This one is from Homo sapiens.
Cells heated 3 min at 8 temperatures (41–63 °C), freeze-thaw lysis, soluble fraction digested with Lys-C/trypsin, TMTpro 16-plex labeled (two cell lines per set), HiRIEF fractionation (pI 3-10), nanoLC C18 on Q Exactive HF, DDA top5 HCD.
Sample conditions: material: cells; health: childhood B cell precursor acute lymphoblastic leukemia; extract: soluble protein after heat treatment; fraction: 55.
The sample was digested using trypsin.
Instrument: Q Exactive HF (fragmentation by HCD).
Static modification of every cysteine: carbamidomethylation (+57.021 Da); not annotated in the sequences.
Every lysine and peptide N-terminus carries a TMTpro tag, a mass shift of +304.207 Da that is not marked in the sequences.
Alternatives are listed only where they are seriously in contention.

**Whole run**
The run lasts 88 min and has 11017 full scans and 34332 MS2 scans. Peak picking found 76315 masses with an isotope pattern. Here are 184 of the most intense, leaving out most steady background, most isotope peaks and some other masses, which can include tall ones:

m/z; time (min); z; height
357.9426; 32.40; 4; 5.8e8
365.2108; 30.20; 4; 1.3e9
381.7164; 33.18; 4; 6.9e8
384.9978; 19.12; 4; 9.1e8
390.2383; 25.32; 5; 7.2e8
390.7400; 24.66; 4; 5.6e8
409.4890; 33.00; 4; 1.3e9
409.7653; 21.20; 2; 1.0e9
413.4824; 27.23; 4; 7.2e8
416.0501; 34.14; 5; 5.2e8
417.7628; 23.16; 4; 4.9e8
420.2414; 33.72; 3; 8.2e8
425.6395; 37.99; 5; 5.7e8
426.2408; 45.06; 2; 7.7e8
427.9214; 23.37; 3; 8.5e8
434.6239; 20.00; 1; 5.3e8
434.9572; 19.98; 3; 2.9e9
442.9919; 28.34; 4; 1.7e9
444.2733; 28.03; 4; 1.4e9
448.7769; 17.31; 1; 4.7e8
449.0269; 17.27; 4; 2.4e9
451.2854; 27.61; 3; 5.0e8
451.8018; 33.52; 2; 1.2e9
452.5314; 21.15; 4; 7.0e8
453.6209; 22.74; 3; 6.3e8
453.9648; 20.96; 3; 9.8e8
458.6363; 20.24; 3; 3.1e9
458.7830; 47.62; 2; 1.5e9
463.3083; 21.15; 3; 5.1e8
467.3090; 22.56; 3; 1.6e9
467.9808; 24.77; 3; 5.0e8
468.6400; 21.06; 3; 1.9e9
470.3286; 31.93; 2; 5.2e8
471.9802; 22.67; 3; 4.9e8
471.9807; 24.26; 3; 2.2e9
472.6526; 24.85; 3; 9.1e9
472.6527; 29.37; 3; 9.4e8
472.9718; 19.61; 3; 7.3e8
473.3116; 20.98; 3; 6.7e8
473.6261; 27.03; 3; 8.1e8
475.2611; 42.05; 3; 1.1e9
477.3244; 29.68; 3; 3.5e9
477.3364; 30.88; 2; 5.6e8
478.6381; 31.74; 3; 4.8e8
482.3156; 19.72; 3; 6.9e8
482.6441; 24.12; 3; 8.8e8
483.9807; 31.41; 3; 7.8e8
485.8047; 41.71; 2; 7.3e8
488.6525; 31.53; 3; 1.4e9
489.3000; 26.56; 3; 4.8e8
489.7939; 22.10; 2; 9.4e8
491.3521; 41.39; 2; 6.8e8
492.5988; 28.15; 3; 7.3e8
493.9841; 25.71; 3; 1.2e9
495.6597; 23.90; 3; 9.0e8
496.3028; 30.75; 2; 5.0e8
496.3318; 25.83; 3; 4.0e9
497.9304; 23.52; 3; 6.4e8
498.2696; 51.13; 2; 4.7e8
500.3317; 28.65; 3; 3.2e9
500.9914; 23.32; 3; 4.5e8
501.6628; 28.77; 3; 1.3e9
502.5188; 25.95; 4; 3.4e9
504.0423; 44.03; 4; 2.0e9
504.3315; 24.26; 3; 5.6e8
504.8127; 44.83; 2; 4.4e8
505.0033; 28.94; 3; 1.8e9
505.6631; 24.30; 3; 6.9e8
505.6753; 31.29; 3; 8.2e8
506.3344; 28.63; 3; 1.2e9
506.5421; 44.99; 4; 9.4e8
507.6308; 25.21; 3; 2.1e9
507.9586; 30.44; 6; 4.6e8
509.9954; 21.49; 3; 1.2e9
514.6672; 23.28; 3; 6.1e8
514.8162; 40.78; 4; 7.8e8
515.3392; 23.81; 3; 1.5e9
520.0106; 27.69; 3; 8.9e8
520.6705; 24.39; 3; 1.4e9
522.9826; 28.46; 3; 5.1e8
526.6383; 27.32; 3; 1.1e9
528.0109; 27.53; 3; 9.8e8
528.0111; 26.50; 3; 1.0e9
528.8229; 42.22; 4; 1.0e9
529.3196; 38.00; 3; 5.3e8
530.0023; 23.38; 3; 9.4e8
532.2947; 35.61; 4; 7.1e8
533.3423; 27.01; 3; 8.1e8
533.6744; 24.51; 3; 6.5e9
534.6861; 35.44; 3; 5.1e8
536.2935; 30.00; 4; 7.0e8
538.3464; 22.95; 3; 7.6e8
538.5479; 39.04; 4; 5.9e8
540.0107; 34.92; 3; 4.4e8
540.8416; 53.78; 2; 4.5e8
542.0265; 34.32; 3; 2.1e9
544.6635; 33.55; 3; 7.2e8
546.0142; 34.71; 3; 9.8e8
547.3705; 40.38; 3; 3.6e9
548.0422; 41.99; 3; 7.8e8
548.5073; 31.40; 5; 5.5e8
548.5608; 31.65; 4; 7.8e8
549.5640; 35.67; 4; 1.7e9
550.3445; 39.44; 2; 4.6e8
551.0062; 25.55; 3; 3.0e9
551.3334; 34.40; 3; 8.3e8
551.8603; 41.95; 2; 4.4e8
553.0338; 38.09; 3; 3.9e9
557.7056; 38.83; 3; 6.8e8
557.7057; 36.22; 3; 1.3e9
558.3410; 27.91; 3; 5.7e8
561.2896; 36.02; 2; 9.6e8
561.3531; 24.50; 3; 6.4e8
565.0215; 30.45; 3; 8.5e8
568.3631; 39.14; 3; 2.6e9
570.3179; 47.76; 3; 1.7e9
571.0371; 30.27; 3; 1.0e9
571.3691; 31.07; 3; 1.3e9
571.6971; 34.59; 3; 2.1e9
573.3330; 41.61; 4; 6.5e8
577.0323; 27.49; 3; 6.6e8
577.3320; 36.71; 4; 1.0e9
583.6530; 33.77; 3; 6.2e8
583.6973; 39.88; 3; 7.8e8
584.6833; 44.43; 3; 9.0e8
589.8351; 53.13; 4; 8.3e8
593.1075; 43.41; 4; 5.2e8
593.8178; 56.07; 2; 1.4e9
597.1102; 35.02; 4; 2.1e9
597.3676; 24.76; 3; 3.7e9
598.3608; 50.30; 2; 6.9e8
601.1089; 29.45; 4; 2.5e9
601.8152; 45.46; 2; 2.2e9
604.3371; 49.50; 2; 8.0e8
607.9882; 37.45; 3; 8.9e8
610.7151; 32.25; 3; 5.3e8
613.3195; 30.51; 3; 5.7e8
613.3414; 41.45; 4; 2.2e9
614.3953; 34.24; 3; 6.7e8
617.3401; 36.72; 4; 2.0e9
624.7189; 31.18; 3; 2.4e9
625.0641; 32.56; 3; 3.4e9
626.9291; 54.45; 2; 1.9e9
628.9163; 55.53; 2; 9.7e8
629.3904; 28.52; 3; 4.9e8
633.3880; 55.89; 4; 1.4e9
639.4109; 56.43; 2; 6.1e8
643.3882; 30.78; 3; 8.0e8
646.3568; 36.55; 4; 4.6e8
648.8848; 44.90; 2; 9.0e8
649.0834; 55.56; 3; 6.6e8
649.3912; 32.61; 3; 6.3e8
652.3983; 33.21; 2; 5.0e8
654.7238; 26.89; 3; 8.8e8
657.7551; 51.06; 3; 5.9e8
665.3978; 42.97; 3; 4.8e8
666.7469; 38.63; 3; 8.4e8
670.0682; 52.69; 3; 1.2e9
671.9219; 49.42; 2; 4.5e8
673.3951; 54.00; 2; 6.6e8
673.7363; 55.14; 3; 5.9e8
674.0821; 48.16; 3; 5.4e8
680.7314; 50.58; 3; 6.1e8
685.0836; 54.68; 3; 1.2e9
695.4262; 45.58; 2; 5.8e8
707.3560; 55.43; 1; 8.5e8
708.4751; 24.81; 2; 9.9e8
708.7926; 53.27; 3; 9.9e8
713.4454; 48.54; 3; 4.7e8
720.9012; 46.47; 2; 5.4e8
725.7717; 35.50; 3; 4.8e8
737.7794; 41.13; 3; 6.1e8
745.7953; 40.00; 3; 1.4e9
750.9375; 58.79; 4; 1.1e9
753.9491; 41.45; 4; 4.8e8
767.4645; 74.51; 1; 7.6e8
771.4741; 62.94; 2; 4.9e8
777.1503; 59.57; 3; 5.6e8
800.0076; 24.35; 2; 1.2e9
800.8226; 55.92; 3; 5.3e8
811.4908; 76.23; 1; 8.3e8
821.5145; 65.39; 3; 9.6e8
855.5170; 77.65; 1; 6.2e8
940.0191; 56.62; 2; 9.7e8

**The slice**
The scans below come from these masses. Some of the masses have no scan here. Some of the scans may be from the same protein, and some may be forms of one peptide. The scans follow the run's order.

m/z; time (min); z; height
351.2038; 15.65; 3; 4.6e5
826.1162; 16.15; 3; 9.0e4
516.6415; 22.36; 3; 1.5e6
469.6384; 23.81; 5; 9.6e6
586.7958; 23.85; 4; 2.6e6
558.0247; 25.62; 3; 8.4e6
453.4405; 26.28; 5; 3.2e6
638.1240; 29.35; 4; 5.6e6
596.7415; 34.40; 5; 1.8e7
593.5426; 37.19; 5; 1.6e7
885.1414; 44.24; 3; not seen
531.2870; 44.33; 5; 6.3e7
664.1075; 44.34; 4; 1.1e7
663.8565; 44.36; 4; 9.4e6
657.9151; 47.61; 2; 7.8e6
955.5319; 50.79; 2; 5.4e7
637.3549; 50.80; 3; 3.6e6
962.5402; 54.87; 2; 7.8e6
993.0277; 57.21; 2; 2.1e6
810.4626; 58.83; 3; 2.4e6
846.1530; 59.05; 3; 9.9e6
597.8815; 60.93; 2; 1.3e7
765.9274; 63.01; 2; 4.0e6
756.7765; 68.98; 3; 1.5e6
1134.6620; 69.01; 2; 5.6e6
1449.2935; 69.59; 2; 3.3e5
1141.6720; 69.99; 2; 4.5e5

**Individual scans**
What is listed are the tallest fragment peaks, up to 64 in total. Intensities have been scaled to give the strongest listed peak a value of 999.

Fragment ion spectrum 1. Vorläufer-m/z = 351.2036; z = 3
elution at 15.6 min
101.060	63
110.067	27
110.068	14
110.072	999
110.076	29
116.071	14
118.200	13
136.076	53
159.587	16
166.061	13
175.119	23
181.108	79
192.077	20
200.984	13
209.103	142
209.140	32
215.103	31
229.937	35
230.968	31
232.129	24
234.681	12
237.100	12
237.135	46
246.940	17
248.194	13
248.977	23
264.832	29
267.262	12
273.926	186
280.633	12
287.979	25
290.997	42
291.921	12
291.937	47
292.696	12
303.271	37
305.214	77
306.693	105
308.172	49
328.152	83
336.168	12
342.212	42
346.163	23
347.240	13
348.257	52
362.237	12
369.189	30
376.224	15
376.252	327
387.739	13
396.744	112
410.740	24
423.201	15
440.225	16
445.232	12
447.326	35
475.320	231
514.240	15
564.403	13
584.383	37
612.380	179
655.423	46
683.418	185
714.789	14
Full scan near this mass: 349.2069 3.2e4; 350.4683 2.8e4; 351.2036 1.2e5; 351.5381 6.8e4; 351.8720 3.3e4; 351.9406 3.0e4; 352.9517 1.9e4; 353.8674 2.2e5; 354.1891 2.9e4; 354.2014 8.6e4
Match: AVHAHVN (confidence 0.90)
Matched peaks: [(110.072, "immonium H"), (181.108, "int. HA-CO"), (209.103, "int. HA"), (209.140, "int. VH-CO"), (215.103, "y2-NH3"), (232.129, "y2"), (237.135, "int. VH"), (280.633, "y5-NH3²⁺"), (305.214, "cleaved tag"), (306.693, "b3²⁺"), (308.172, "int. VHA"), (342.212, "b4²⁺"), (346.163, "int. HAH"), (348.257, "a1"), (369.189, "y3"), (376.252, "b1"), (410.740, "b5²⁺"), (423.201, "y4-NH3"), (440.225, "y4"), (445.232, "int. VHAH"), (447.326, "a2"), (475.320, "b2"), (584.383, "a3"), (612.380, "b3"), (655.423, "a4"), (683.418, "b4")]

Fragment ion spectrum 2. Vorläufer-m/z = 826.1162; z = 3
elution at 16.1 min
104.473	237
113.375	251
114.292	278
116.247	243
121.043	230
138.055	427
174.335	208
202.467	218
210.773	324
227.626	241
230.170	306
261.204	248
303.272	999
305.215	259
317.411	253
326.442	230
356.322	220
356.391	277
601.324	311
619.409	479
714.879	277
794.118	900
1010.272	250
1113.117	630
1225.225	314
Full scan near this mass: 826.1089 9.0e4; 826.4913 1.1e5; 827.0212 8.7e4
Match: no reliable match

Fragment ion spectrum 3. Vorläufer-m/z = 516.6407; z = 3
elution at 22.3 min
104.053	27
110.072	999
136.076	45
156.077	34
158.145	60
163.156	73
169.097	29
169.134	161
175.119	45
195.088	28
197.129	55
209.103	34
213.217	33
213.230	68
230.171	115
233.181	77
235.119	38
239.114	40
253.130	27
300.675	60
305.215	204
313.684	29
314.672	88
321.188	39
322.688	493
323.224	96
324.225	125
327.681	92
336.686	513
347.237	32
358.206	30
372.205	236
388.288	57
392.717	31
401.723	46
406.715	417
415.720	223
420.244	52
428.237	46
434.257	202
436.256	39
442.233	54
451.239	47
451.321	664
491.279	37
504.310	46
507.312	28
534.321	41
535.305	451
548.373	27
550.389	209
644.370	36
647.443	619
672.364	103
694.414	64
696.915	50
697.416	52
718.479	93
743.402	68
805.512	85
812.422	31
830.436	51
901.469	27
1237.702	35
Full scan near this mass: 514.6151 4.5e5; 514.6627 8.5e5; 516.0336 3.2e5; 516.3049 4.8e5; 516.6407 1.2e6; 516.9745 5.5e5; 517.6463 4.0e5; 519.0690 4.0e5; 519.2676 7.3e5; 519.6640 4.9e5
Match: ETHASAPVK (confidence 0.99)
Matched peaks: [(110.072, "immonium H"), (169.097, "int. AP"), (169.134, "int. PV-CO"), (197.129, "int. PV"), (209.103, "int. HA"), (239.114, "int. TH"), (305.215, "cleaved tag"), (324.225, "y3²⁺"), (327.681, "b3-H2O²⁺"), (336.686, "b3²⁺"), (372.205, "b4²⁺"), (406.715, "b5-H2O²⁺"), (415.720, "b5²⁺"), (434.257, "b1"), (442.233, "b6-H2O²⁺"), (451.239, "b6²⁺"), (451.321, "y1"), (507.312, "y7²⁺"), (535.305, "b2"), (550.389, "y2"), (644.370, "a3"), (647.443, "y3"), (672.364, "b3"), (718.479, "y4"), (743.402, "b4"), (805.512, "y5"), (812.422, "b5-H2O"), (830.436, "b5"), (901.469, "b6")]

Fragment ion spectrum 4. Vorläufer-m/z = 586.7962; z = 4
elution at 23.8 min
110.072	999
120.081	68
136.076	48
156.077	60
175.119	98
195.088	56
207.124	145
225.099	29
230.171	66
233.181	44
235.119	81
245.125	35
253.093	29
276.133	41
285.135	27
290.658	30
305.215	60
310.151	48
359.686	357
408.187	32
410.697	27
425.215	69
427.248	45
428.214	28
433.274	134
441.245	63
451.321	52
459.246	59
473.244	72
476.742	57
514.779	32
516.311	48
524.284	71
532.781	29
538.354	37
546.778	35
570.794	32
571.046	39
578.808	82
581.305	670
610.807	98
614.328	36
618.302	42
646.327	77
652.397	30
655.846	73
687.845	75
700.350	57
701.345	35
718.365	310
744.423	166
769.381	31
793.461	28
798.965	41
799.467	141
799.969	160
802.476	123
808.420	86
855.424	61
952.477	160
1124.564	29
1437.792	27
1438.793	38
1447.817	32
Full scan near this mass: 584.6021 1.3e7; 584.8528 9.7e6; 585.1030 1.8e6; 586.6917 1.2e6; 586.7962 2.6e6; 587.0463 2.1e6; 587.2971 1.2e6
Match: QM(ox)LDHFQATPHHGVYSR (confidence 0.99)
Matched peaks: [(110.072, "immonium H"), (120.081, "immonium F"), (136.076, "immonium Y"), (175.119, "y1"), (195.088, "int. HG"), (207.124, "int. PH-CO"), (225.099, "int. DH-CO"), (235.119, "int. PH"), (245.125, "y2-NH3"), (253.093, "int. DH"), (276.133, "int. FQ"), (285.135, "int. HF"), (305.215, "cleaved tag"), (359.686, "y6²⁺"), (408.187, "y3-NH3"), (425.215, "y3"), (428.214, "y7²⁺"), (433.274, "b1"), (473.244, "b5²⁺"), (476.742, "y8²⁺"), (516.311, "b2-CH4SO"), (524.284, "y4"), (546.778, "b6²⁺"), (570.794, "precursor-CH4SO⁴⁺"), (571.046, "precursor-CH4SO⁴⁺ M+1"), (581.305, "y5"), (610.807, "b7²⁺"), (618.302, "y11-NH3²⁺"), (646.327, "b8²⁺"), (687.845, "b9-H2O²⁺"), (700.350, "y12²⁺"), (701.345, "y6-NH3"), (718.365, "y6"), (744.423, "b4-CH4SO"), (808.420, "b4"), (855.424, "y7"), (952.477, "y8"), (1124.564, "y10")]

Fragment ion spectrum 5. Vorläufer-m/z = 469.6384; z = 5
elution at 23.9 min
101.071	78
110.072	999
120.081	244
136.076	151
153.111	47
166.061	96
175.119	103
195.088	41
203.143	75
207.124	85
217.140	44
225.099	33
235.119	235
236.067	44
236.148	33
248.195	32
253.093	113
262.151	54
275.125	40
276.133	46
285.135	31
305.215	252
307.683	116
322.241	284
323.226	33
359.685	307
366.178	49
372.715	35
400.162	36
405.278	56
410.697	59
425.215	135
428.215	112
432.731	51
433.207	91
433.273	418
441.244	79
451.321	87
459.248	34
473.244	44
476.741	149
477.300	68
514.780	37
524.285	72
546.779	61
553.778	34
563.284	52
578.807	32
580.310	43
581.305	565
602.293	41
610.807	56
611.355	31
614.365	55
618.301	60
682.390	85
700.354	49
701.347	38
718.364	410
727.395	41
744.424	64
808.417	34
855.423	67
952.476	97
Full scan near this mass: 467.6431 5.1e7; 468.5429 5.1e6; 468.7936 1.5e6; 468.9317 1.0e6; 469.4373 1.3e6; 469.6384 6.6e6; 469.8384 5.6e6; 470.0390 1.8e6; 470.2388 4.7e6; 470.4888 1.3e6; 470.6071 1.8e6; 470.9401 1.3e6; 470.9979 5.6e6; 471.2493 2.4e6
The same neutral mass as scan 4, in a different charge state and at about the same time. The peaks in common include that scan's y5, y6, y6²⁺, y7, y7²⁺, y8, y8²⁺ and y12²⁺.
Match: QM(ox)LDHFQATPHHGVYSR (confidence 0.99)
Matched peaks: [(101.071, "immonium Q"), (110.072, "immonium H"), (120.081, "immonium F"), (136.076, "immonium Y"), (175.119, "y1"), (195.088, "int. HG"), (207.124, "int. PH-CO"), (225.099, "int. DH-CO"), (235.119, "int. PH"), (253.093, "int. DH"), (262.151, "y2"), (275.125, "int. HH"), (276.133, "int. FQ"), (285.135, "int. HF"), (305.215, "cleaved tag"), (359.685, "y6²⁺"), (366.178, "int. LDH"), (400.162, "int. DHF"), (405.278, "a1"), (425.215, "y3"), (428.215, "y7²⁺"), (433.273, "b1"), (473.244, "b5²⁺"), (476.741, "y8²⁺"), (524.285, "y4"), (546.779, "b6²⁺"), (553.778, "y10-H2O²⁺"), (563.284, "b2-NH3"), (580.310, "b2"), (581.305, "y5"), (602.293, "b7-NH3²⁺"), (610.807, "b7²⁺"), (618.301, "y11-NH3²⁺"), (700.354, "y12²⁺"), (718.364, "y6"), (744.424, "b4-CH4SO"), (808.417, "b4"), (855.423, "y7"), (952.476, "y8")]

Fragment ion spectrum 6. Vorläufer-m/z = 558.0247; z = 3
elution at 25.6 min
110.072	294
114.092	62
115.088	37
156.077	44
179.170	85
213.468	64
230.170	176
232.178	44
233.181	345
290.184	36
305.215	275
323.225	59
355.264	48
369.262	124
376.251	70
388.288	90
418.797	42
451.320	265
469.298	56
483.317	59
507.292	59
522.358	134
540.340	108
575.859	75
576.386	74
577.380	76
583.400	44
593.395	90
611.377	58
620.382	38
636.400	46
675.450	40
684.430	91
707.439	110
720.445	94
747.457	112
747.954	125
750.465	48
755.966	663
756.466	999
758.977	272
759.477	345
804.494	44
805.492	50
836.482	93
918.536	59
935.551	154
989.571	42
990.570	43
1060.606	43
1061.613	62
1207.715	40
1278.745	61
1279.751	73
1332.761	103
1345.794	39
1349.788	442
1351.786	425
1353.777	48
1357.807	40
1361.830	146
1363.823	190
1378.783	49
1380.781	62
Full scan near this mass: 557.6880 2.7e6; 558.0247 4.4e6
Match: KVENAAK (confidence 0.99)
Matched peaks: [(305.215, "cleaved tag"), (369.262, "b1²⁺"), (418.797, "b2²⁺"), (451.320, "y1"), (483.317, "b3²⁺"), (522.358, "y2"), (540.340, "b4²⁺"), (575.859, "b5²⁺"), (593.395, "y3"), (611.377, "b6²⁺"), (707.439, "y4"), (836.482, "y5"), (935.551, "y6")]

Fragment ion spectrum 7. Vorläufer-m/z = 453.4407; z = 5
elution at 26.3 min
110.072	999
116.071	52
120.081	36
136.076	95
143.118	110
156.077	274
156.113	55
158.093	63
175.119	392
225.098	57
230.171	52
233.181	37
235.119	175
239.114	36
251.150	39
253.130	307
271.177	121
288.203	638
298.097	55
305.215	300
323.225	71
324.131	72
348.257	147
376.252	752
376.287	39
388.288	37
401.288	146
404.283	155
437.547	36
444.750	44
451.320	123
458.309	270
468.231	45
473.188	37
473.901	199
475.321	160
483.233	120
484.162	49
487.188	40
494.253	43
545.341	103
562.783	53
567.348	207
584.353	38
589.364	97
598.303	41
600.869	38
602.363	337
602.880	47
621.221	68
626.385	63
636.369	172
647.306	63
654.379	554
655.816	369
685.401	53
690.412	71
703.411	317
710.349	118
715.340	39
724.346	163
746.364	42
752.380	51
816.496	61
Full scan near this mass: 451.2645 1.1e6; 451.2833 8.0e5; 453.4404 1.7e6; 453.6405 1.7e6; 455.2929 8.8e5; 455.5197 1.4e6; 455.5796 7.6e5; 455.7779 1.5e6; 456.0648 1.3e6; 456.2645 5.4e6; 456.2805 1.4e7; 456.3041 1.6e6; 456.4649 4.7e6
Match: AVNTHCHADHITGSGLLR (confidence 0.99)
Matched peaks: [(110.072, "immonium H"), (158.093, "y1-NH3"), (175.119, "y1"), (239.114, "int. TH"), (251.150, "int. HI"), (271.177, "y2-NH3"), (288.203, "y2"), (298.097, "int. HC"), (305.215, "cleaved tag"), (324.131, "int. HAD"), (348.257, "a1"), (376.252, "b1"), (401.288, "y3"), (437.547, "b9³⁺"), (458.309, "y4"), (475.321, "b2"), (483.233, "b10³⁺"), (484.162, "int. CHAD"), (494.253, "b6²⁺"), (545.341, "y5"), (562.783, "b7²⁺"), (584.353, "y6-H2O"), (589.364, "b3"), (598.303, "b8²⁺"), (602.363, "y6"), (647.306, "b9-NH3²⁺"), (655.816, "b9²⁺"), (685.401, "y7-H2O"), (690.412, "b4"), (703.411, "y7"), (710.349, "y13-NH3²⁺"), (715.340, "b10-H2O²⁺"), (724.346, "b10²⁺"), (816.496, "y8")]

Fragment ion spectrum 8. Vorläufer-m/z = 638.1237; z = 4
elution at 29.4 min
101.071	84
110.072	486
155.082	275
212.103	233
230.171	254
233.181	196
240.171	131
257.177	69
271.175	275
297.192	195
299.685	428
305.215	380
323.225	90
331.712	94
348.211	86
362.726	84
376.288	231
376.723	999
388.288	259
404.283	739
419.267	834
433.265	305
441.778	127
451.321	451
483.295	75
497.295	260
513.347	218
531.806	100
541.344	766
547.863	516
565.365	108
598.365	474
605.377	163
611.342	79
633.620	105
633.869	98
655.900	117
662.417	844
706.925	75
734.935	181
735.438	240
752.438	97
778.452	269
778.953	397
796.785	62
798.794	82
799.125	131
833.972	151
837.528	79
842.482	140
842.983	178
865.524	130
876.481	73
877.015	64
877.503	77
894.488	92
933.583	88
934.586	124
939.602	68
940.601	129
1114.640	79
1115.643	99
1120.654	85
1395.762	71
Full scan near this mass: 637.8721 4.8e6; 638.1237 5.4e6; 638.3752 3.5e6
Match: unknown

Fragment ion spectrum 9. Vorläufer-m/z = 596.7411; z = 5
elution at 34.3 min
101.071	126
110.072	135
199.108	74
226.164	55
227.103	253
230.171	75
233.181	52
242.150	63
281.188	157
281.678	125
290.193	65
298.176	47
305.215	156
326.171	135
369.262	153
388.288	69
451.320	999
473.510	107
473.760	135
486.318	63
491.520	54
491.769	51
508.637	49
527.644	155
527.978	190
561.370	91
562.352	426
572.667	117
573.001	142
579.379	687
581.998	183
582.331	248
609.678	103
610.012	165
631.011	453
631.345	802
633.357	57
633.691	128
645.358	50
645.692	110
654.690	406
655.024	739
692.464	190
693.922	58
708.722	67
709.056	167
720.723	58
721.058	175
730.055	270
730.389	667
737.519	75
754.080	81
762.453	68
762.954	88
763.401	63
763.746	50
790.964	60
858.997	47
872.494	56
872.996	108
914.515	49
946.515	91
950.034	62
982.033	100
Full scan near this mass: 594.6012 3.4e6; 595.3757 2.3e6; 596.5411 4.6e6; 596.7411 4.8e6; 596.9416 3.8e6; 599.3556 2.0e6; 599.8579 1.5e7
Match: KPHASVGTHGYM(ox)APEVLQK with an M+1 precursor (confidence 0.98)
Matched peaks: [(101.071, "immonium Q"), (110.072, "immonium H"), (199.108, "int. PE-CO"), (226.164, "y1²⁺"), (227.103, "int. PE"), (242.150, "int. LQ"), (281.678, "y2-NH3²⁺"), (290.193, "y2²⁺"), (305.215, "cleaved tag"), (326.171, "int. PEV"), (369.262, "b1²⁺"), (451.320, "y1"), (486.318, "b3²⁺"), (508.637, "b9³⁺"), (527.644, "b10³⁺"), (527.978, "b10³⁺ M+1"), (561.370, "y2-H2O"), (562.352, "y2-NH3"), (579.379, "y2"), (581.998, "b11³⁺"), (582.331, "b11³⁺ M+1"), (631.011, "b12³⁺"), (631.345, "b12³⁺ M+1"), (654.690, "b13³⁺"), (655.024, "b13³⁺ M+1"), (692.464, "y3"), (693.922, "b8²⁺"), (730.055, "b15³⁺"), (730.389, "b15³⁺ M+1"), (737.519, "b1"), (762.453, "b9²⁺"), (762.954, "b9²⁺ M+1"), (790.964, "b10²⁺"), (872.494, "b11²⁺"), (872.996, "b11²⁺ M+1")]

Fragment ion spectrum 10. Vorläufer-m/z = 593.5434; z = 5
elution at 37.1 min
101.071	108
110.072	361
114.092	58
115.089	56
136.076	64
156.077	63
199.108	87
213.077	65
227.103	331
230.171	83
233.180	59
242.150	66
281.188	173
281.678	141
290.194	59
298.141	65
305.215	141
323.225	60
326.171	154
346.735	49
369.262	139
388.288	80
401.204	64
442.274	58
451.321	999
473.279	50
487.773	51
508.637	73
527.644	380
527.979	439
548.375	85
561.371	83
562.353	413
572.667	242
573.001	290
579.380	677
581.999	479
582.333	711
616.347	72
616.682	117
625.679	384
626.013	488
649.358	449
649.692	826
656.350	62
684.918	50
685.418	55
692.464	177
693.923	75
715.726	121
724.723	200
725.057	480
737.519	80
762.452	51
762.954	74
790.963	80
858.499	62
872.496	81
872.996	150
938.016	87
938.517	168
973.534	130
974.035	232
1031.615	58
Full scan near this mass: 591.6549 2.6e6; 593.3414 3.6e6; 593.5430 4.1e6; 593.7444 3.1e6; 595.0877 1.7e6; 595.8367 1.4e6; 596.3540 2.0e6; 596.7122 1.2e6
Match: KPHASVGTHGYMAPEVLQK with an M+1 precursor (confidence 0.99)
Matched peaks: [(101.071, "immonium Q"), (110.072, "immonium H"), (136.076, "immonium Y"), (199.108, "int. PE-CO"), (227.103, "int. PE"), (242.150, "int. LQ"), (281.678, "y2-NH3²⁺"), (290.194, "y2²⁺"), (298.141, "int. APE"), (305.215, "cleaved tag"), (326.171, "int. PEV"), (346.735, "y3²⁺"), (369.262, "b1²⁺"), (451.321, "y1"), (508.637, "b9³⁺"), (527.644, "b10³⁺"), (527.979, "b10³⁺ M+1"), (561.371, "y2-H2O"), (562.353, "y2-NH3"), (579.380, "y2"), (581.999, "b11³⁺"), (582.333, "b11³⁺ M+1"), (625.679, "b12³⁺"), (626.013, "b12³⁺ M+1"), (649.358, "b13³⁺"), (649.692, "b13³⁺ M+1"), (684.918, "b8-H2O²⁺"), (685.418, "b8-H2O²⁺ M+1"), (692.464, "y3"), (693.923, "b8²⁺"), (724.723, "b15³⁺"), (725.057, "b15³⁺ M+1"), (737.519, "b1"), (762.452, "b9²⁺"), (762.954, "b9²⁺ M+1"), (790.963, "b10²⁺"), (872.496, "b11²⁺"), (872.996, "b11²⁺ M+1"), (938.016, "b12²⁺"), (938.517, "b12²⁺ M+1"), (973.534, "b13²⁺"), (974.035, "b13²⁺ M+1")]

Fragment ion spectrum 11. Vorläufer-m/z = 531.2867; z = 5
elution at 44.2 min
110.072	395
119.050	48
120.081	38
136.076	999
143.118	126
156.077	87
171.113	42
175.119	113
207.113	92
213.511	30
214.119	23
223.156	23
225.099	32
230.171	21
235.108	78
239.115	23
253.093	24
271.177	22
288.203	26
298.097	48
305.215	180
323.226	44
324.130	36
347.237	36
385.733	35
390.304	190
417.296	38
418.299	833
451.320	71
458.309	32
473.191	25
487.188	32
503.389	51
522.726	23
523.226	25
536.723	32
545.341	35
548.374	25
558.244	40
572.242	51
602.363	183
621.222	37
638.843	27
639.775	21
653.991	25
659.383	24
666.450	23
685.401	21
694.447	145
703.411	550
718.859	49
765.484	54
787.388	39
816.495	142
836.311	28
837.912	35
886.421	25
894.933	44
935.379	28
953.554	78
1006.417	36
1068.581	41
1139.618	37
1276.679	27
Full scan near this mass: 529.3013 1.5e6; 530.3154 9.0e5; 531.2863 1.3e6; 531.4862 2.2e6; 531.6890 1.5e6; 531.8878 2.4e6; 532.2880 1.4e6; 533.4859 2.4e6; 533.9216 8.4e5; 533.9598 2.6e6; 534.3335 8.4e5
Against scan 7, the neutral mass is about 389.23 Da heavier. Recurring here: scan 7's y1, y2, y4, y5, y6, y7 and y8. Shifted by that mass: that scan's b1 to 765.484 (b4 here).
Match: LLYAVNTHCHADHITGSGLLR (confidence 0.99)
Matched peaks: [(110.072, "immonium H"), (136.076, "immonium Y"), (143.118, "int. AV-CO"), (171.113, "int. AV"), (175.119, "y1"), (207.113, "int. YA-CO"), (214.119, "int. VN"), (225.099, "int. DH-CO"), (235.108, "int. YA"), (239.115, "int. TH"), (253.093, "int. DH"), (271.177, "y2-NH3"), (288.203, "y2"), (298.097, "int. HC"), (305.215, "cleaved tag"), (324.130, "int. HAD"), (390.304, "a1"), (418.299, "b1"), (458.309, "y4"), (503.389, "a2"), (545.341, "y5"), (602.363, "y6"), (638.843, "y12²⁺"), (666.450, "a3"), (685.401, "y7-H2O"), (694.447, "b3"), (703.411, "y7"), (718.859, "y13²⁺"), (765.484, "b4"), (787.388, "y14²⁺"), (816.495, "y8"), (837.912, "y15²⁺"), (886.421, "y16-NH3²⁺"), (894.933, "y16²⁺"), (953.554, "y9"), (1068.581, "y10"), (1139.618, "y11"), (1276.679, "y12")]

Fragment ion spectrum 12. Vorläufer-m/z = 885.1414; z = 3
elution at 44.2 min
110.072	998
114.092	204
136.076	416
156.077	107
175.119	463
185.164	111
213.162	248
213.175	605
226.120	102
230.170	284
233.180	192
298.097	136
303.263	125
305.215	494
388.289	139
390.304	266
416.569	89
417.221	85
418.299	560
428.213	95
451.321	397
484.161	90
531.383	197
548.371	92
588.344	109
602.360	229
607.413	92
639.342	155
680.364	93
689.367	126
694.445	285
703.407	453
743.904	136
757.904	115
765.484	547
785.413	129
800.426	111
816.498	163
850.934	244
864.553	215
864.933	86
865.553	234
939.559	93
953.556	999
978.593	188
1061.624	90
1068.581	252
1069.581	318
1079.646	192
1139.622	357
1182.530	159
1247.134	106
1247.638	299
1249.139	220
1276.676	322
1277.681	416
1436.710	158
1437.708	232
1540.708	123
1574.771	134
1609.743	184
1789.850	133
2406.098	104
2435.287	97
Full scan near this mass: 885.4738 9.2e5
Match: LLYAVNTHCHADHITGSGLLR with an M+1 precursor (confidence 0.99)
Matched peaks: [(110.072, "immonium H"), (136.076, "immonium Y"), (175.119, "y1"), (298.097, "int. HC"), (305.215, "cleaved tag"), (390.304, "a1"), (418.299, "b1"), (484.161, "int. CHAD"), (531.383, "b2"), (602.360, "y6"), (680.364, "b9-NH3²⁺"), (694.445, "b3"), (703.407, "y7"), (765.484, "b4"), (816.498, "y8"), (864.553, "b5"), (865.553, "b5 M+1"), (953.556, "y9"), (978.593, "b6"), (1061.624, "b7-H2O"), (1068.581, "y10"), (1069.581, "y10 M+1"), (1079.646, "b7"), (1139.622, "y11"), (1276.676, "y12"), (1277.681, "y12 M+1"), (1436.710, "y13"), (1437.708, "y13 M+1")]

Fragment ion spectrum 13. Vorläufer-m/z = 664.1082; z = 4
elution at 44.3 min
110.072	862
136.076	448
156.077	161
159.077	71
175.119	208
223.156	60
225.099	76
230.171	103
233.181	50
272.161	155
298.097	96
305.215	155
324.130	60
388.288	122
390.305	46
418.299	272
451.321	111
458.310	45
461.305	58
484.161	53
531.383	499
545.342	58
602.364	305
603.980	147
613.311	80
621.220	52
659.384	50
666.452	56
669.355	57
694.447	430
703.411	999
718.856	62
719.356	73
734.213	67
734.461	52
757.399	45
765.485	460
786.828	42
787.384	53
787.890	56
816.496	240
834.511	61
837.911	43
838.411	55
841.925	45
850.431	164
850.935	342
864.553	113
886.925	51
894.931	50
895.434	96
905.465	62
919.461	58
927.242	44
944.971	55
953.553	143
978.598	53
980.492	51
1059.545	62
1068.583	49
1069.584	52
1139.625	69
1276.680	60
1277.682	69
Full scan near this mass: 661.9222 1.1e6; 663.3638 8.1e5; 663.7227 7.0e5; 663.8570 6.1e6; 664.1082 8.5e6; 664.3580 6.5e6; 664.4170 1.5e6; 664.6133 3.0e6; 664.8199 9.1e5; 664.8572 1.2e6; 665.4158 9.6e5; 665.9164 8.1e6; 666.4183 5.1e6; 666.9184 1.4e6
Match: LLYAVNTHCHADHITGSGLLR with an M+1 precursor (confidence 0.99)
Matched peaks: [(110.072, "immonium H"), (136.076, "immonium Y"), (159.077, "int. TG"), (175.119, "y1"), (272.161, "int. ITG"), (298.097, "int. HC"), (305.215, "cleaved tag"), (324.130, "int. HAD"), (390.305, "a1"), (418.299, "b1"), (458.310, "y4"), (484.161, "int. CHAD"), (531.383, "b2"), (545.342, "y5"), (602.364, "y6"), (666.452, "a3"), (694.447, "b3"), (703.411, "y7"), (718.856, "y13²⁺"), (719.356, "y13²⁺ M+1"), (757.399, "b10²⁺"), (765.485, "b4"), (787.384, "y14²⁺"), (787.890, "y14²⁺ M+1"), (816.496, "y8"), (837.911, "y15²⁺"), (838.411, "y15²⁺ M+1"), (841.925, "b12-NH3²⁺"), (850.431, "b12²⁺"), (850.935, "b12²⁺ M+1"), (864.553, "b5"), (894.931, "y16²⁺"), (895.434, "y16²⁺ M+1"), (953.553, "y9"), (978.598, "b6"), (1068.583, "y10"), (1069.584, "y10 M+1"), (1139.625, "y11"), (1276.680, "y12"), (1277.682, "y12 M+1")]

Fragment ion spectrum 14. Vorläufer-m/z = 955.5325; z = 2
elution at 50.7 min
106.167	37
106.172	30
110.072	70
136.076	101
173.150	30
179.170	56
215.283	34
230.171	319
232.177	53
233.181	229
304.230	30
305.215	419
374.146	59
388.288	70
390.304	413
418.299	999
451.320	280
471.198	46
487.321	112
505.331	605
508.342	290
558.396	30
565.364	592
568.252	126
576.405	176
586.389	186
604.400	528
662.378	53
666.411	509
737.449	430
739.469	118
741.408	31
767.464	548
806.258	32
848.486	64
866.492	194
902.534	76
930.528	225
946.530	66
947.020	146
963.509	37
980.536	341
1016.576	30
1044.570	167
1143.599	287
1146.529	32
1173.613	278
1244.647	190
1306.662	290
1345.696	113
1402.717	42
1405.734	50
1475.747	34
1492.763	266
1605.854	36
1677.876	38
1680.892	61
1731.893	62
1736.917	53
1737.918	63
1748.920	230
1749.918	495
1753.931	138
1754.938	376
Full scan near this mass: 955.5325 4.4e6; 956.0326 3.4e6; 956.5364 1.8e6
Match: ISVYYNEATGGK (confidence 0.99)
Matched peaks: [(136.076, "immonium Y"), (305.215, "cleaved tag"), (390.304, "a1"), (418.299, "b1"), (451.320, "y1"), (487.321, "b2-H2O"), (505.331, "b2"), (508.342, "y2"), (565.364, "y3"), (576.405, "a3"), (586.389, "b3-H2O"), (604.400, "b3"), (666.411, "y4"), (737.449, "y5"), (739.469, "a4"), (767.464, "b4"), (848.486, "y6-H2O"), (866.492, "y6"), (902.534, "a5"), (930.528, "b5"), (946.530, "precursor-H2O²⁺"), (947.020, "precursor-NH3²⁺"), (963.509, "y7-NH3"), (980.536, "y7"), (1016.576, "a6"), (1044.570, "b6"), (1143.599, "y8"), (1173.613, "b7"), (1244.647, "b8"), (1306.662, "y9"), (1345.696, "b9"), (1402.717, "b10"), (1405.734, "y10"), (1475.747, "y11-NH3"), (1492.763, "y11")]

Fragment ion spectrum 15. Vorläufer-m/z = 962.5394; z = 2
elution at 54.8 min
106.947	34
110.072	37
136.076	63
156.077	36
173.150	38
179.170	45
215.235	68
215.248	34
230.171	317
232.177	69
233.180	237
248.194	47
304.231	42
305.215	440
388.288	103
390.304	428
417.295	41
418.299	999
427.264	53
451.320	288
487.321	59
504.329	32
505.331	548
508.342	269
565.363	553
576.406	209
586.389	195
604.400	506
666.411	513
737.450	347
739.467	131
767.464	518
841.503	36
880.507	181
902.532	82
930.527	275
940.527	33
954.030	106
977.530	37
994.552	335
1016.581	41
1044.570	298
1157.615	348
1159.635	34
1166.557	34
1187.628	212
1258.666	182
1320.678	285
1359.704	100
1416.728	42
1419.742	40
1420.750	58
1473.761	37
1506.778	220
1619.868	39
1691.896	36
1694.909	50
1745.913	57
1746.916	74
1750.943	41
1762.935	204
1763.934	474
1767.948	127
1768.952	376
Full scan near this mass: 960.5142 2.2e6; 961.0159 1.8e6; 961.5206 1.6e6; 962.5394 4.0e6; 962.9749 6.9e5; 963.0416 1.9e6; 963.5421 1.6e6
Relative to scan 14, this peptide measures about 14.01 Da heavier. Recurring here: scan 14's b4, b5, b6, y1, y2, y3, y4 and y5. Shifted by that mass: scan 14's b7 to 1187.628, b8 to 1258.666, b9 to 1359.704, b10 to 1416.728, y6 to 880.507.
Match: ISVYYNE(me)ATGGK (confidence 0.90)
Matched peaks: [(136.076, "immonium Y"), (305.215, "cleaved tag"), (390.304, "a1"), (418.299, "b1"), (451.320, "y1"), (487.321, "b2-H2O"), (505.331, "b2"), (508.342, "y2"), (565.363, "y3"), (576.406, "a3"), (586.389, "b3-H2O"), (604.400, "b3"), (666.411, "y4"), (737.450, "y5"), (739.467, "a4"), (767.464, "b4"), (880.507, "y6"), (902.532, "a5"), (930.527, "b5"), (954.030, "precursor-NH3²⁺"), (977.530, "y7-NH3"), (994.552, "y7"), (1016.581, "a6"), (1044.570, "b6"), (1157.615, "y8"), (1159.635, "a7"), (1187.628, "b7"), (1258.666, "b8"), (1320.678, "y9"), (1359.704, "b9"), (1416.728, "b10"), (1419.742, "y10"), (1420.750, "y10 M+1"), (1473.761, "b11"), (1506.778, "y11")]

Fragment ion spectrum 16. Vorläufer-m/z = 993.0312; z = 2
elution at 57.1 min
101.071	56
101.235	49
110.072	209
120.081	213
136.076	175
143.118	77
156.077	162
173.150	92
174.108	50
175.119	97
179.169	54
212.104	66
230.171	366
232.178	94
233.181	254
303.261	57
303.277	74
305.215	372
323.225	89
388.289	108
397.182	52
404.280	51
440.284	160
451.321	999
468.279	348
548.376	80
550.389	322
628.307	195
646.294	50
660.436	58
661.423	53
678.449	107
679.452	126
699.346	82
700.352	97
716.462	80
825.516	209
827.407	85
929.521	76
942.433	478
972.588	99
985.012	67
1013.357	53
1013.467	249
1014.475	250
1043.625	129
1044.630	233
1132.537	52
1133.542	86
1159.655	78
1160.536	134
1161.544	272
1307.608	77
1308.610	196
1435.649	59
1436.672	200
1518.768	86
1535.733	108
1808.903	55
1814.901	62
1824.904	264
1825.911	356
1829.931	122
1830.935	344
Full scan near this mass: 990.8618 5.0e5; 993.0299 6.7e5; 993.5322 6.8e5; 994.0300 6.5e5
Match: YCAQDAFFQVK (confidence 0.99)
Matched peaks: [(101.071, "immonium Q"), (120.081, "immonium F"), (136.076, "immonium Y"), (305.215, "cleaved tag"), (440.284, "a1"), (451.321, "y1"), (468.279, "b1"), (550.389, "y2"), (628.307, "b2"), (660.436, "y3-H2O"), (661.423, "y3-NH3"), (678.449, "y3"), (699.346, "b3"), (825.516, "y4"), (827.407, "b4"), (942.433, "b5"), (972.588, "y5"), (1013.467, "b6"), (1014.475, "b6 M+1"), (1043.625, "y6"), (1132.537, "a7"), (1160.536, "b7"), (1307.608, "b8")]

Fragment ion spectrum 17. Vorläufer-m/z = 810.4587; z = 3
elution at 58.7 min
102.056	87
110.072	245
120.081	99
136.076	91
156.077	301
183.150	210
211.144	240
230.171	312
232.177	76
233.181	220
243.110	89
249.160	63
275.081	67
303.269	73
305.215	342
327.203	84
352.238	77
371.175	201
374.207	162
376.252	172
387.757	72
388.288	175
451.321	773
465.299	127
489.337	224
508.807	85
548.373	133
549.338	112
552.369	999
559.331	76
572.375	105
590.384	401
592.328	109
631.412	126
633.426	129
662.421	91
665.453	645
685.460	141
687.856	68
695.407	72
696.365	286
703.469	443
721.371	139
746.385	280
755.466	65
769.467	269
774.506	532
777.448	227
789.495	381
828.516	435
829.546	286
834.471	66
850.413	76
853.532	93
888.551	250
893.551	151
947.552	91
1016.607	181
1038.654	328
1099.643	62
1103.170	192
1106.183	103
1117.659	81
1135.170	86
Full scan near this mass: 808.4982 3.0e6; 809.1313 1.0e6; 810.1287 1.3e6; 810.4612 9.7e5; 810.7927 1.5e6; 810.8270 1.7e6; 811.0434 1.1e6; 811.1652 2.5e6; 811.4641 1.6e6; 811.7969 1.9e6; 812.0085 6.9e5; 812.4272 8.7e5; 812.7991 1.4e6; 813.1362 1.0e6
Match: AITIANQTNCPLYITK (confidence 0.90)
Matched peaks: [(136.076, "immonium Y"), (183.150, "int. PL-CO"), (211.144, "int. PL"), (243.110, "int. NQ"), (275.081, "int. NC"), (305.215, "cleaved tag"), (371.175, "int. CPL"), (374.207, "int. PLY"), (376.252, "b1"), (451.321, "y1"), (489.337, "b2"), (552.369, "y2"), (572.375, "b3-H2O"), (590.384, "b3"), (665.453, "y3"), (685.460, "b4-H2O"), (703.469, "b4"), (774.506, "b5"), (828.516, "y4"), (888.551, "b6"), (1016.607, "b7"), (1038.654, "y6"), (1099.643, "b8-H2O"), (1117.659, "b8")]

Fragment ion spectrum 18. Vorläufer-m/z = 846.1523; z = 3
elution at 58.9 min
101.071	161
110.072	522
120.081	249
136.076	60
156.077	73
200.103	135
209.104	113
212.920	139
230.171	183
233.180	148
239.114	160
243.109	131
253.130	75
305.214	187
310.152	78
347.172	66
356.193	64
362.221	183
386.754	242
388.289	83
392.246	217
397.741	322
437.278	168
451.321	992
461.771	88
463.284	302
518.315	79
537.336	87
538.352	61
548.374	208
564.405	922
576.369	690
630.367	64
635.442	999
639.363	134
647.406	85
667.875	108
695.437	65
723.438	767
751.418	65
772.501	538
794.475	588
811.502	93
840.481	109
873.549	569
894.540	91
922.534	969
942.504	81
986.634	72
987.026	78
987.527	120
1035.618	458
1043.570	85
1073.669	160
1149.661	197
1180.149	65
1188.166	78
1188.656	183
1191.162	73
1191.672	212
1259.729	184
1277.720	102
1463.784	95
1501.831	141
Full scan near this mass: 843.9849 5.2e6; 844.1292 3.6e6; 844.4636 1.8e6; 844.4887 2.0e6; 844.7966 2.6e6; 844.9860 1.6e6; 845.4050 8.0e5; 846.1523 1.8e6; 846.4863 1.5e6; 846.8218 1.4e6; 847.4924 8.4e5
Match: unassigned

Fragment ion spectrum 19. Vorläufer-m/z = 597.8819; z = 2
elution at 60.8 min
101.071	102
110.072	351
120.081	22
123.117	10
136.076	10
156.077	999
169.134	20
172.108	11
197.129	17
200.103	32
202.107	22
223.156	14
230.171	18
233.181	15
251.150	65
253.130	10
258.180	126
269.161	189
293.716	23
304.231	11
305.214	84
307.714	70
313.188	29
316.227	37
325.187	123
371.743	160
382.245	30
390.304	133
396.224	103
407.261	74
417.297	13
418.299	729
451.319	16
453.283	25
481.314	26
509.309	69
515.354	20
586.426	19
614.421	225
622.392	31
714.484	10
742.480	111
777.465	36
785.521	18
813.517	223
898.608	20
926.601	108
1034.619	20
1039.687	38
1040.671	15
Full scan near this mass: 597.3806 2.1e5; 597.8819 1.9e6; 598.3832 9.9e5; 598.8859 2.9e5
Match: IPVQALLH (confidence 0.99)
Matched peaks: [(101.071, "immonium Q"), (110.072, "immonium H"), (156.077, "y1"), (169.134, "int. PV-CO"), (172.108, "int. QA-CO"), (197.129, "int. PV"), (200.103, "int. QA"), (251.150, "y2-H2O"), (269.161, "y2"), (305.214, "cleaved tag"), (313.188, "int. QAL"), (325.187, "int. PVQ"), (382.245, "y3"), (390.304, "a1"), (396.224, "int. PVQA"), (418.299, "b1"), (453.283, "y4"), (509.309, "int. PVQAL"), (515.354, "b2"), (586.426, "a3"), (614.421, "b3"), (622.392, "int. PVQALL"), (714.484, "a4"), (742.480, "b4"), (777.465, "y7"), (785.521, "a5"), (813.517, "b5"), (898.608, "a6"), (926.601, "b6"), (1039.687, "b7")]

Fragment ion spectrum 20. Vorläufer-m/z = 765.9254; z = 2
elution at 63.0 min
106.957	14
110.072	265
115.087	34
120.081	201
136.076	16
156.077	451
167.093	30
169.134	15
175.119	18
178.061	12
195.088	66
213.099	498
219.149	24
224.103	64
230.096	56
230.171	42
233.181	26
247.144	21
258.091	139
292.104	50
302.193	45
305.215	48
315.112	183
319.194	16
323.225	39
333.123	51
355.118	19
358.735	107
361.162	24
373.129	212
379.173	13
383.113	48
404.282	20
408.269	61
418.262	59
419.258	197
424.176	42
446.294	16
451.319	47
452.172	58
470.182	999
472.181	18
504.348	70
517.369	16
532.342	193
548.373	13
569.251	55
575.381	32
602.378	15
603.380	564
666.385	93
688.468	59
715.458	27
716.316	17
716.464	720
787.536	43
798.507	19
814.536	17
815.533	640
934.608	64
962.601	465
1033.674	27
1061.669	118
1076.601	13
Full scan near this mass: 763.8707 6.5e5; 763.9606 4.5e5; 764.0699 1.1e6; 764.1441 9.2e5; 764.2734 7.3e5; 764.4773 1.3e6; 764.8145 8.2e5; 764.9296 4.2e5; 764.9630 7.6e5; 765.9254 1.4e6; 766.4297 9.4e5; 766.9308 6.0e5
Match: NIAIVFVPCGH (confidence 0.99)
Matched peaks: [(110.072, "immonium H"), (120.081, "immonium F"), (156.077, "y1"), (195.088, "y2-H2O"), (213.099, "y2"), (219.149, "int. VF-CO"), (230.096, "int. PC-CO"), (247.144, "int. VF"), (258.091, "int. PC"), (305.215, "cleaved tag"), (315.112, "int. PCG"), (355.118, "y3-H2O"), (373.129, "y3"), (419.258, "b1"), (452.172, "y4-H2O"), (470.182, "y4"), (504.348, "a2"), (532.342, "b2"), (569.251, "y5"), (575.381, "a3"), (603.380, "b3"), (688.468, "a4"), (716.316, "y6"), (716.464, "b4"), (787.536, "a5"), (798.507, "b5-NH3"), (815.533, "b5"), (934.608, "a6"), (962.601, "b6"), (1033.674, "a7"), (1061.669, "b7")]

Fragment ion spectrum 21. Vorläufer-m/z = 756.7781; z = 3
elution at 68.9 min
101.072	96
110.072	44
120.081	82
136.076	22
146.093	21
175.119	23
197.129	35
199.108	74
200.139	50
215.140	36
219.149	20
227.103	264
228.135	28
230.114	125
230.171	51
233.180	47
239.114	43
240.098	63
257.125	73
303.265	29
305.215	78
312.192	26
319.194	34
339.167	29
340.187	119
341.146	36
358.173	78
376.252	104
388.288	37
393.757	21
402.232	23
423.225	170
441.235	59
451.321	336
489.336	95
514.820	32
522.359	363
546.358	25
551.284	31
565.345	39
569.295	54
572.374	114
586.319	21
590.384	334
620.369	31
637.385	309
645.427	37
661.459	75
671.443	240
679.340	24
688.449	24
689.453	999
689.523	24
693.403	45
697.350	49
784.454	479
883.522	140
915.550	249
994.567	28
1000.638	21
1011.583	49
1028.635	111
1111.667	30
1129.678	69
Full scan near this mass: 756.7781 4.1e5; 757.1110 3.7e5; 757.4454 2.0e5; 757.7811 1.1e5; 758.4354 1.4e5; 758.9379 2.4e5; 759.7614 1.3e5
Match: ALTVPELTQQVFDAK (confidence 0.99)
Matched peaks: [(101.072, "immonium Q"), (120.081, "immonium F"), (197.129, "int. VP"), (199.108, "int. PE-CO"), (200.139, "int. QV-CO"), (215.140, "int. LT"), (227.103, "int. PE"), (228.135, "int. QV"), (230.114, "int. TQ"), (257.125, "int. QQ"), (305.215, "cleaved tag"), (319.194, "y3²⁺"), (340.187, "int. PEL"), (358.173, "int. TQQ"), (376.252, "b1"), (441.235, "int. PELT"), (451.321, "y1"), (489.336, "b2"), (522.359, "y2"), (569.295, "int. PELTQ"), (572.374, "b3-H2O"), (590.384, "b3"), (637.385, "y3"), (661.459, "a4"), (671.443, "b4-H2O"), (689.453, "b4"), (697.350, "int. PELTQQ"), (784.454, "y4"), (883.522, "y5"), (915.550, "b6"), (1000.638, "a7"), (1011.583, "y6"), (1028.635, "b7"), (1111.667, "b8-H2O"), (1129.678, "b8")]

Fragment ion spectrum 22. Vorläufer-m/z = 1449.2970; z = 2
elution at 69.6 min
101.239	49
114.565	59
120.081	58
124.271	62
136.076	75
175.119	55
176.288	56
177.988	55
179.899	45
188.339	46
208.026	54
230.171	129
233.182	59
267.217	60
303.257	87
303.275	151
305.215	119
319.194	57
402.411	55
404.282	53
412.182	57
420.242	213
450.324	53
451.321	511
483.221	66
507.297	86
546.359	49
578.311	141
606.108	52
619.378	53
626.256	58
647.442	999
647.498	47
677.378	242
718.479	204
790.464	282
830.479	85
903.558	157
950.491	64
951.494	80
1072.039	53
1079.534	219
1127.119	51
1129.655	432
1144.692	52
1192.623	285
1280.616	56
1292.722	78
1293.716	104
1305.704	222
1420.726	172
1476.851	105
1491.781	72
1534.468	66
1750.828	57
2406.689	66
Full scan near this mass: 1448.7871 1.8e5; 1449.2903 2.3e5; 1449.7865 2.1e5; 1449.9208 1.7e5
Match: DGTVLCELIN(deam)ALYPEGQAPVK with an M+1 precursor (confidence 0.75) / DGTVLCELINALYPEGQAPVK with an M+2 precursor (confidence 0.15)
The 1 Da shift has two readings: isotope or deamidation.
Matched peaks (best match): [(136.076, "immonium Y"), (305.215, "cleaved tag"), (412.182, "int. PEGQ"), (420.242, "b1"), (451.321, "y1"), (483.221, "int. PEGQA"), (578.311, "b3"), (647.442, "y3"), (677.378, "b4"), (718.479, "y4"), (790.464, "b5"), (903.558, "y6"), (950.491, "b6"), (951.494, "b6 M+1"), (1079.534, "b7"), (1129.655, "y8"), (1192.623, "b8"), (1292.722, "y9"), (1293.716, "y9 M+1"), (1305.704, "b9"), (1420.726, "b10"), (1476.851, "y11"), (1491.781, "b11")]

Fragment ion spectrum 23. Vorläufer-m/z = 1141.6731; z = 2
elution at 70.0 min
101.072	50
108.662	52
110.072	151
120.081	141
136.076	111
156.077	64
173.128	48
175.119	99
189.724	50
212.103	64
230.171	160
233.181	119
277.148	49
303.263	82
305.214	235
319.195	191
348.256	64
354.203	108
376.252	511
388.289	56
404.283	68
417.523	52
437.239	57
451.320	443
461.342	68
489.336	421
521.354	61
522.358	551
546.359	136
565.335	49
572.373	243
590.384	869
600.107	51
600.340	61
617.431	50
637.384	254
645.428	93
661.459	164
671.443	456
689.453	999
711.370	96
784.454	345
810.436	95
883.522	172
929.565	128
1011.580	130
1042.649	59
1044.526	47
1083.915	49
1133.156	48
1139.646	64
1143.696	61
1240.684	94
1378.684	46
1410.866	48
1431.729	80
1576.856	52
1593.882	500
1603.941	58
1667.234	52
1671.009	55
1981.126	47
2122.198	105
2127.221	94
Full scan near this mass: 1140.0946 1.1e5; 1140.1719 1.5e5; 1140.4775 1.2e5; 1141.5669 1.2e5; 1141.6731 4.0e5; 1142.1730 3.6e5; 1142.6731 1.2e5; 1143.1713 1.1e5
Compared with scan 21, this peptide measures about 14.02 Da heavier. Recurring here: scan 21's b3, b4, y1, y2, y3, y4, y5 and y6. Moved by the same mass: that scan's b6 to 929.565, b7 to 1042.649, b8 to 1143.696.
Match: ALTVPE(me)LTQQVFDAK (confidence 0.90)
Matched peaks: [(101.072, "immonium Q"), (120.081, "immonium F"), (305.214, "cleaved tag"), (348.256, "a1"), (354.203, "int. PE(me)L"), (376.252, "b1"), (451.320, "y1"), (461.342, "a2"), (489.336, "b2"), (522.358, "y2"), (572.373, "b3-H2O"), (590.384, "b3"), (637.384, "y3"), (661.459, "a4"), (671.443, "b4-H2O"), (689.453, "b4"), (711.370, "int. PE(me)LTQQ"), (784.454, "y4"), (883.522, "y5"), (929.565, "b6"), (1011.580, "y6"), (1042.649, "b7"), (1133.156, "precursor-NH3²⁺"), (1139.646, "y7"), (1143.696, "b8"), (1240.684, "y8"), (1576.856, "y11-NH3"), (1593.882, "y11")]

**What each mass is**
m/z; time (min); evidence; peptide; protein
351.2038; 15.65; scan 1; AVHAHVN; NIPSNAP3A
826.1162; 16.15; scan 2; no label; -
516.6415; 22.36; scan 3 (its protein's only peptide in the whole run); ETHASAPVK; HK2 (rests on one peptide)
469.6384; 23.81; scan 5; QM(ox)LDHFQATPHHGVYSR; DPP9
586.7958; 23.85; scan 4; QM(ox)LDHFQATPHHGVYSR; DPP9
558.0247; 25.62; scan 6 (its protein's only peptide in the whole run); KVENAAK; CWC27 (rests on one peptide)
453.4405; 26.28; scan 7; AVNTHCHADHITGSGLLR; ETHE1
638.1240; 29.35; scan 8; no label; -
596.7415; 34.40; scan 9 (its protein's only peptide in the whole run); KPHASVGTHGYM(ox)APEVLQK with an M+1 precursor; GRK2 (or a close relative) (rests on one peptide)
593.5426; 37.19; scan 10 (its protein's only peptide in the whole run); KPHASVGTHGYMAPEVLQK with an M+1 precursor; GRK2 (or a close relative) (rests on one peptide)
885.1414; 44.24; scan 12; LLYAVNTHCHADHITGSGLLR with an M+1 precursor; ETHE1
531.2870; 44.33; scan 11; LLYAVNTHCHADHITGSGLLR; ETHE1
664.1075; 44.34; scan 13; LLYAVNTHCHADHITGSGLLR with an M+1 precursor; ETHE1
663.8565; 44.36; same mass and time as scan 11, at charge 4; LLYAVNTHCHADHITGSGLLR; ETHE1
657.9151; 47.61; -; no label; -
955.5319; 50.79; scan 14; ISVYYNEATGGK; TUBB
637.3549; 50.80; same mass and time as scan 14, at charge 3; ISVYYNEATGGK; TUBB
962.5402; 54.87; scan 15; ISVYYNE(me)ATGGK; TUBB
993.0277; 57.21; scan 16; YCAQDAFFQVK; ECH1
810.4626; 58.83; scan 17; AITIANQTNCPLYITK; DPYSL2
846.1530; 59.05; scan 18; no label; -
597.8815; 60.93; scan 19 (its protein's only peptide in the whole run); IPVQALLH; GNL1 (rests on one peptide)
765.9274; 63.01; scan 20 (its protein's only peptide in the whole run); NIAIVFVPCGH; XIAP (rests on one peptide)
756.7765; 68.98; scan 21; ALTVPELTQQVFDAK; TUBB
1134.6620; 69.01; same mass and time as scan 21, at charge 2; ALTVPELTQQVFDAK; TUBB
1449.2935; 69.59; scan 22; DGTVLCELIN(deam)ALYPEGQAPVK with an M+1 precursor (uncertain); TAGLN2
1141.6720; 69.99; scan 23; ALTVPE(me)LTQQVFDAK; TUBB

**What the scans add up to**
- Scans 7, 11, 12 and 13: 2 peptides of Persulfide dioxygenase ETHE1, mitochondrial (ETHE1, O95571). These scans cover residues 72-92 of its 254 residues.
- Scans 14, 15, 21 and 23: 2 peptides of Tubulin beta chain (TUBB, P07437). These scans cover residues 47-58 and 283-297 of its 444 residues.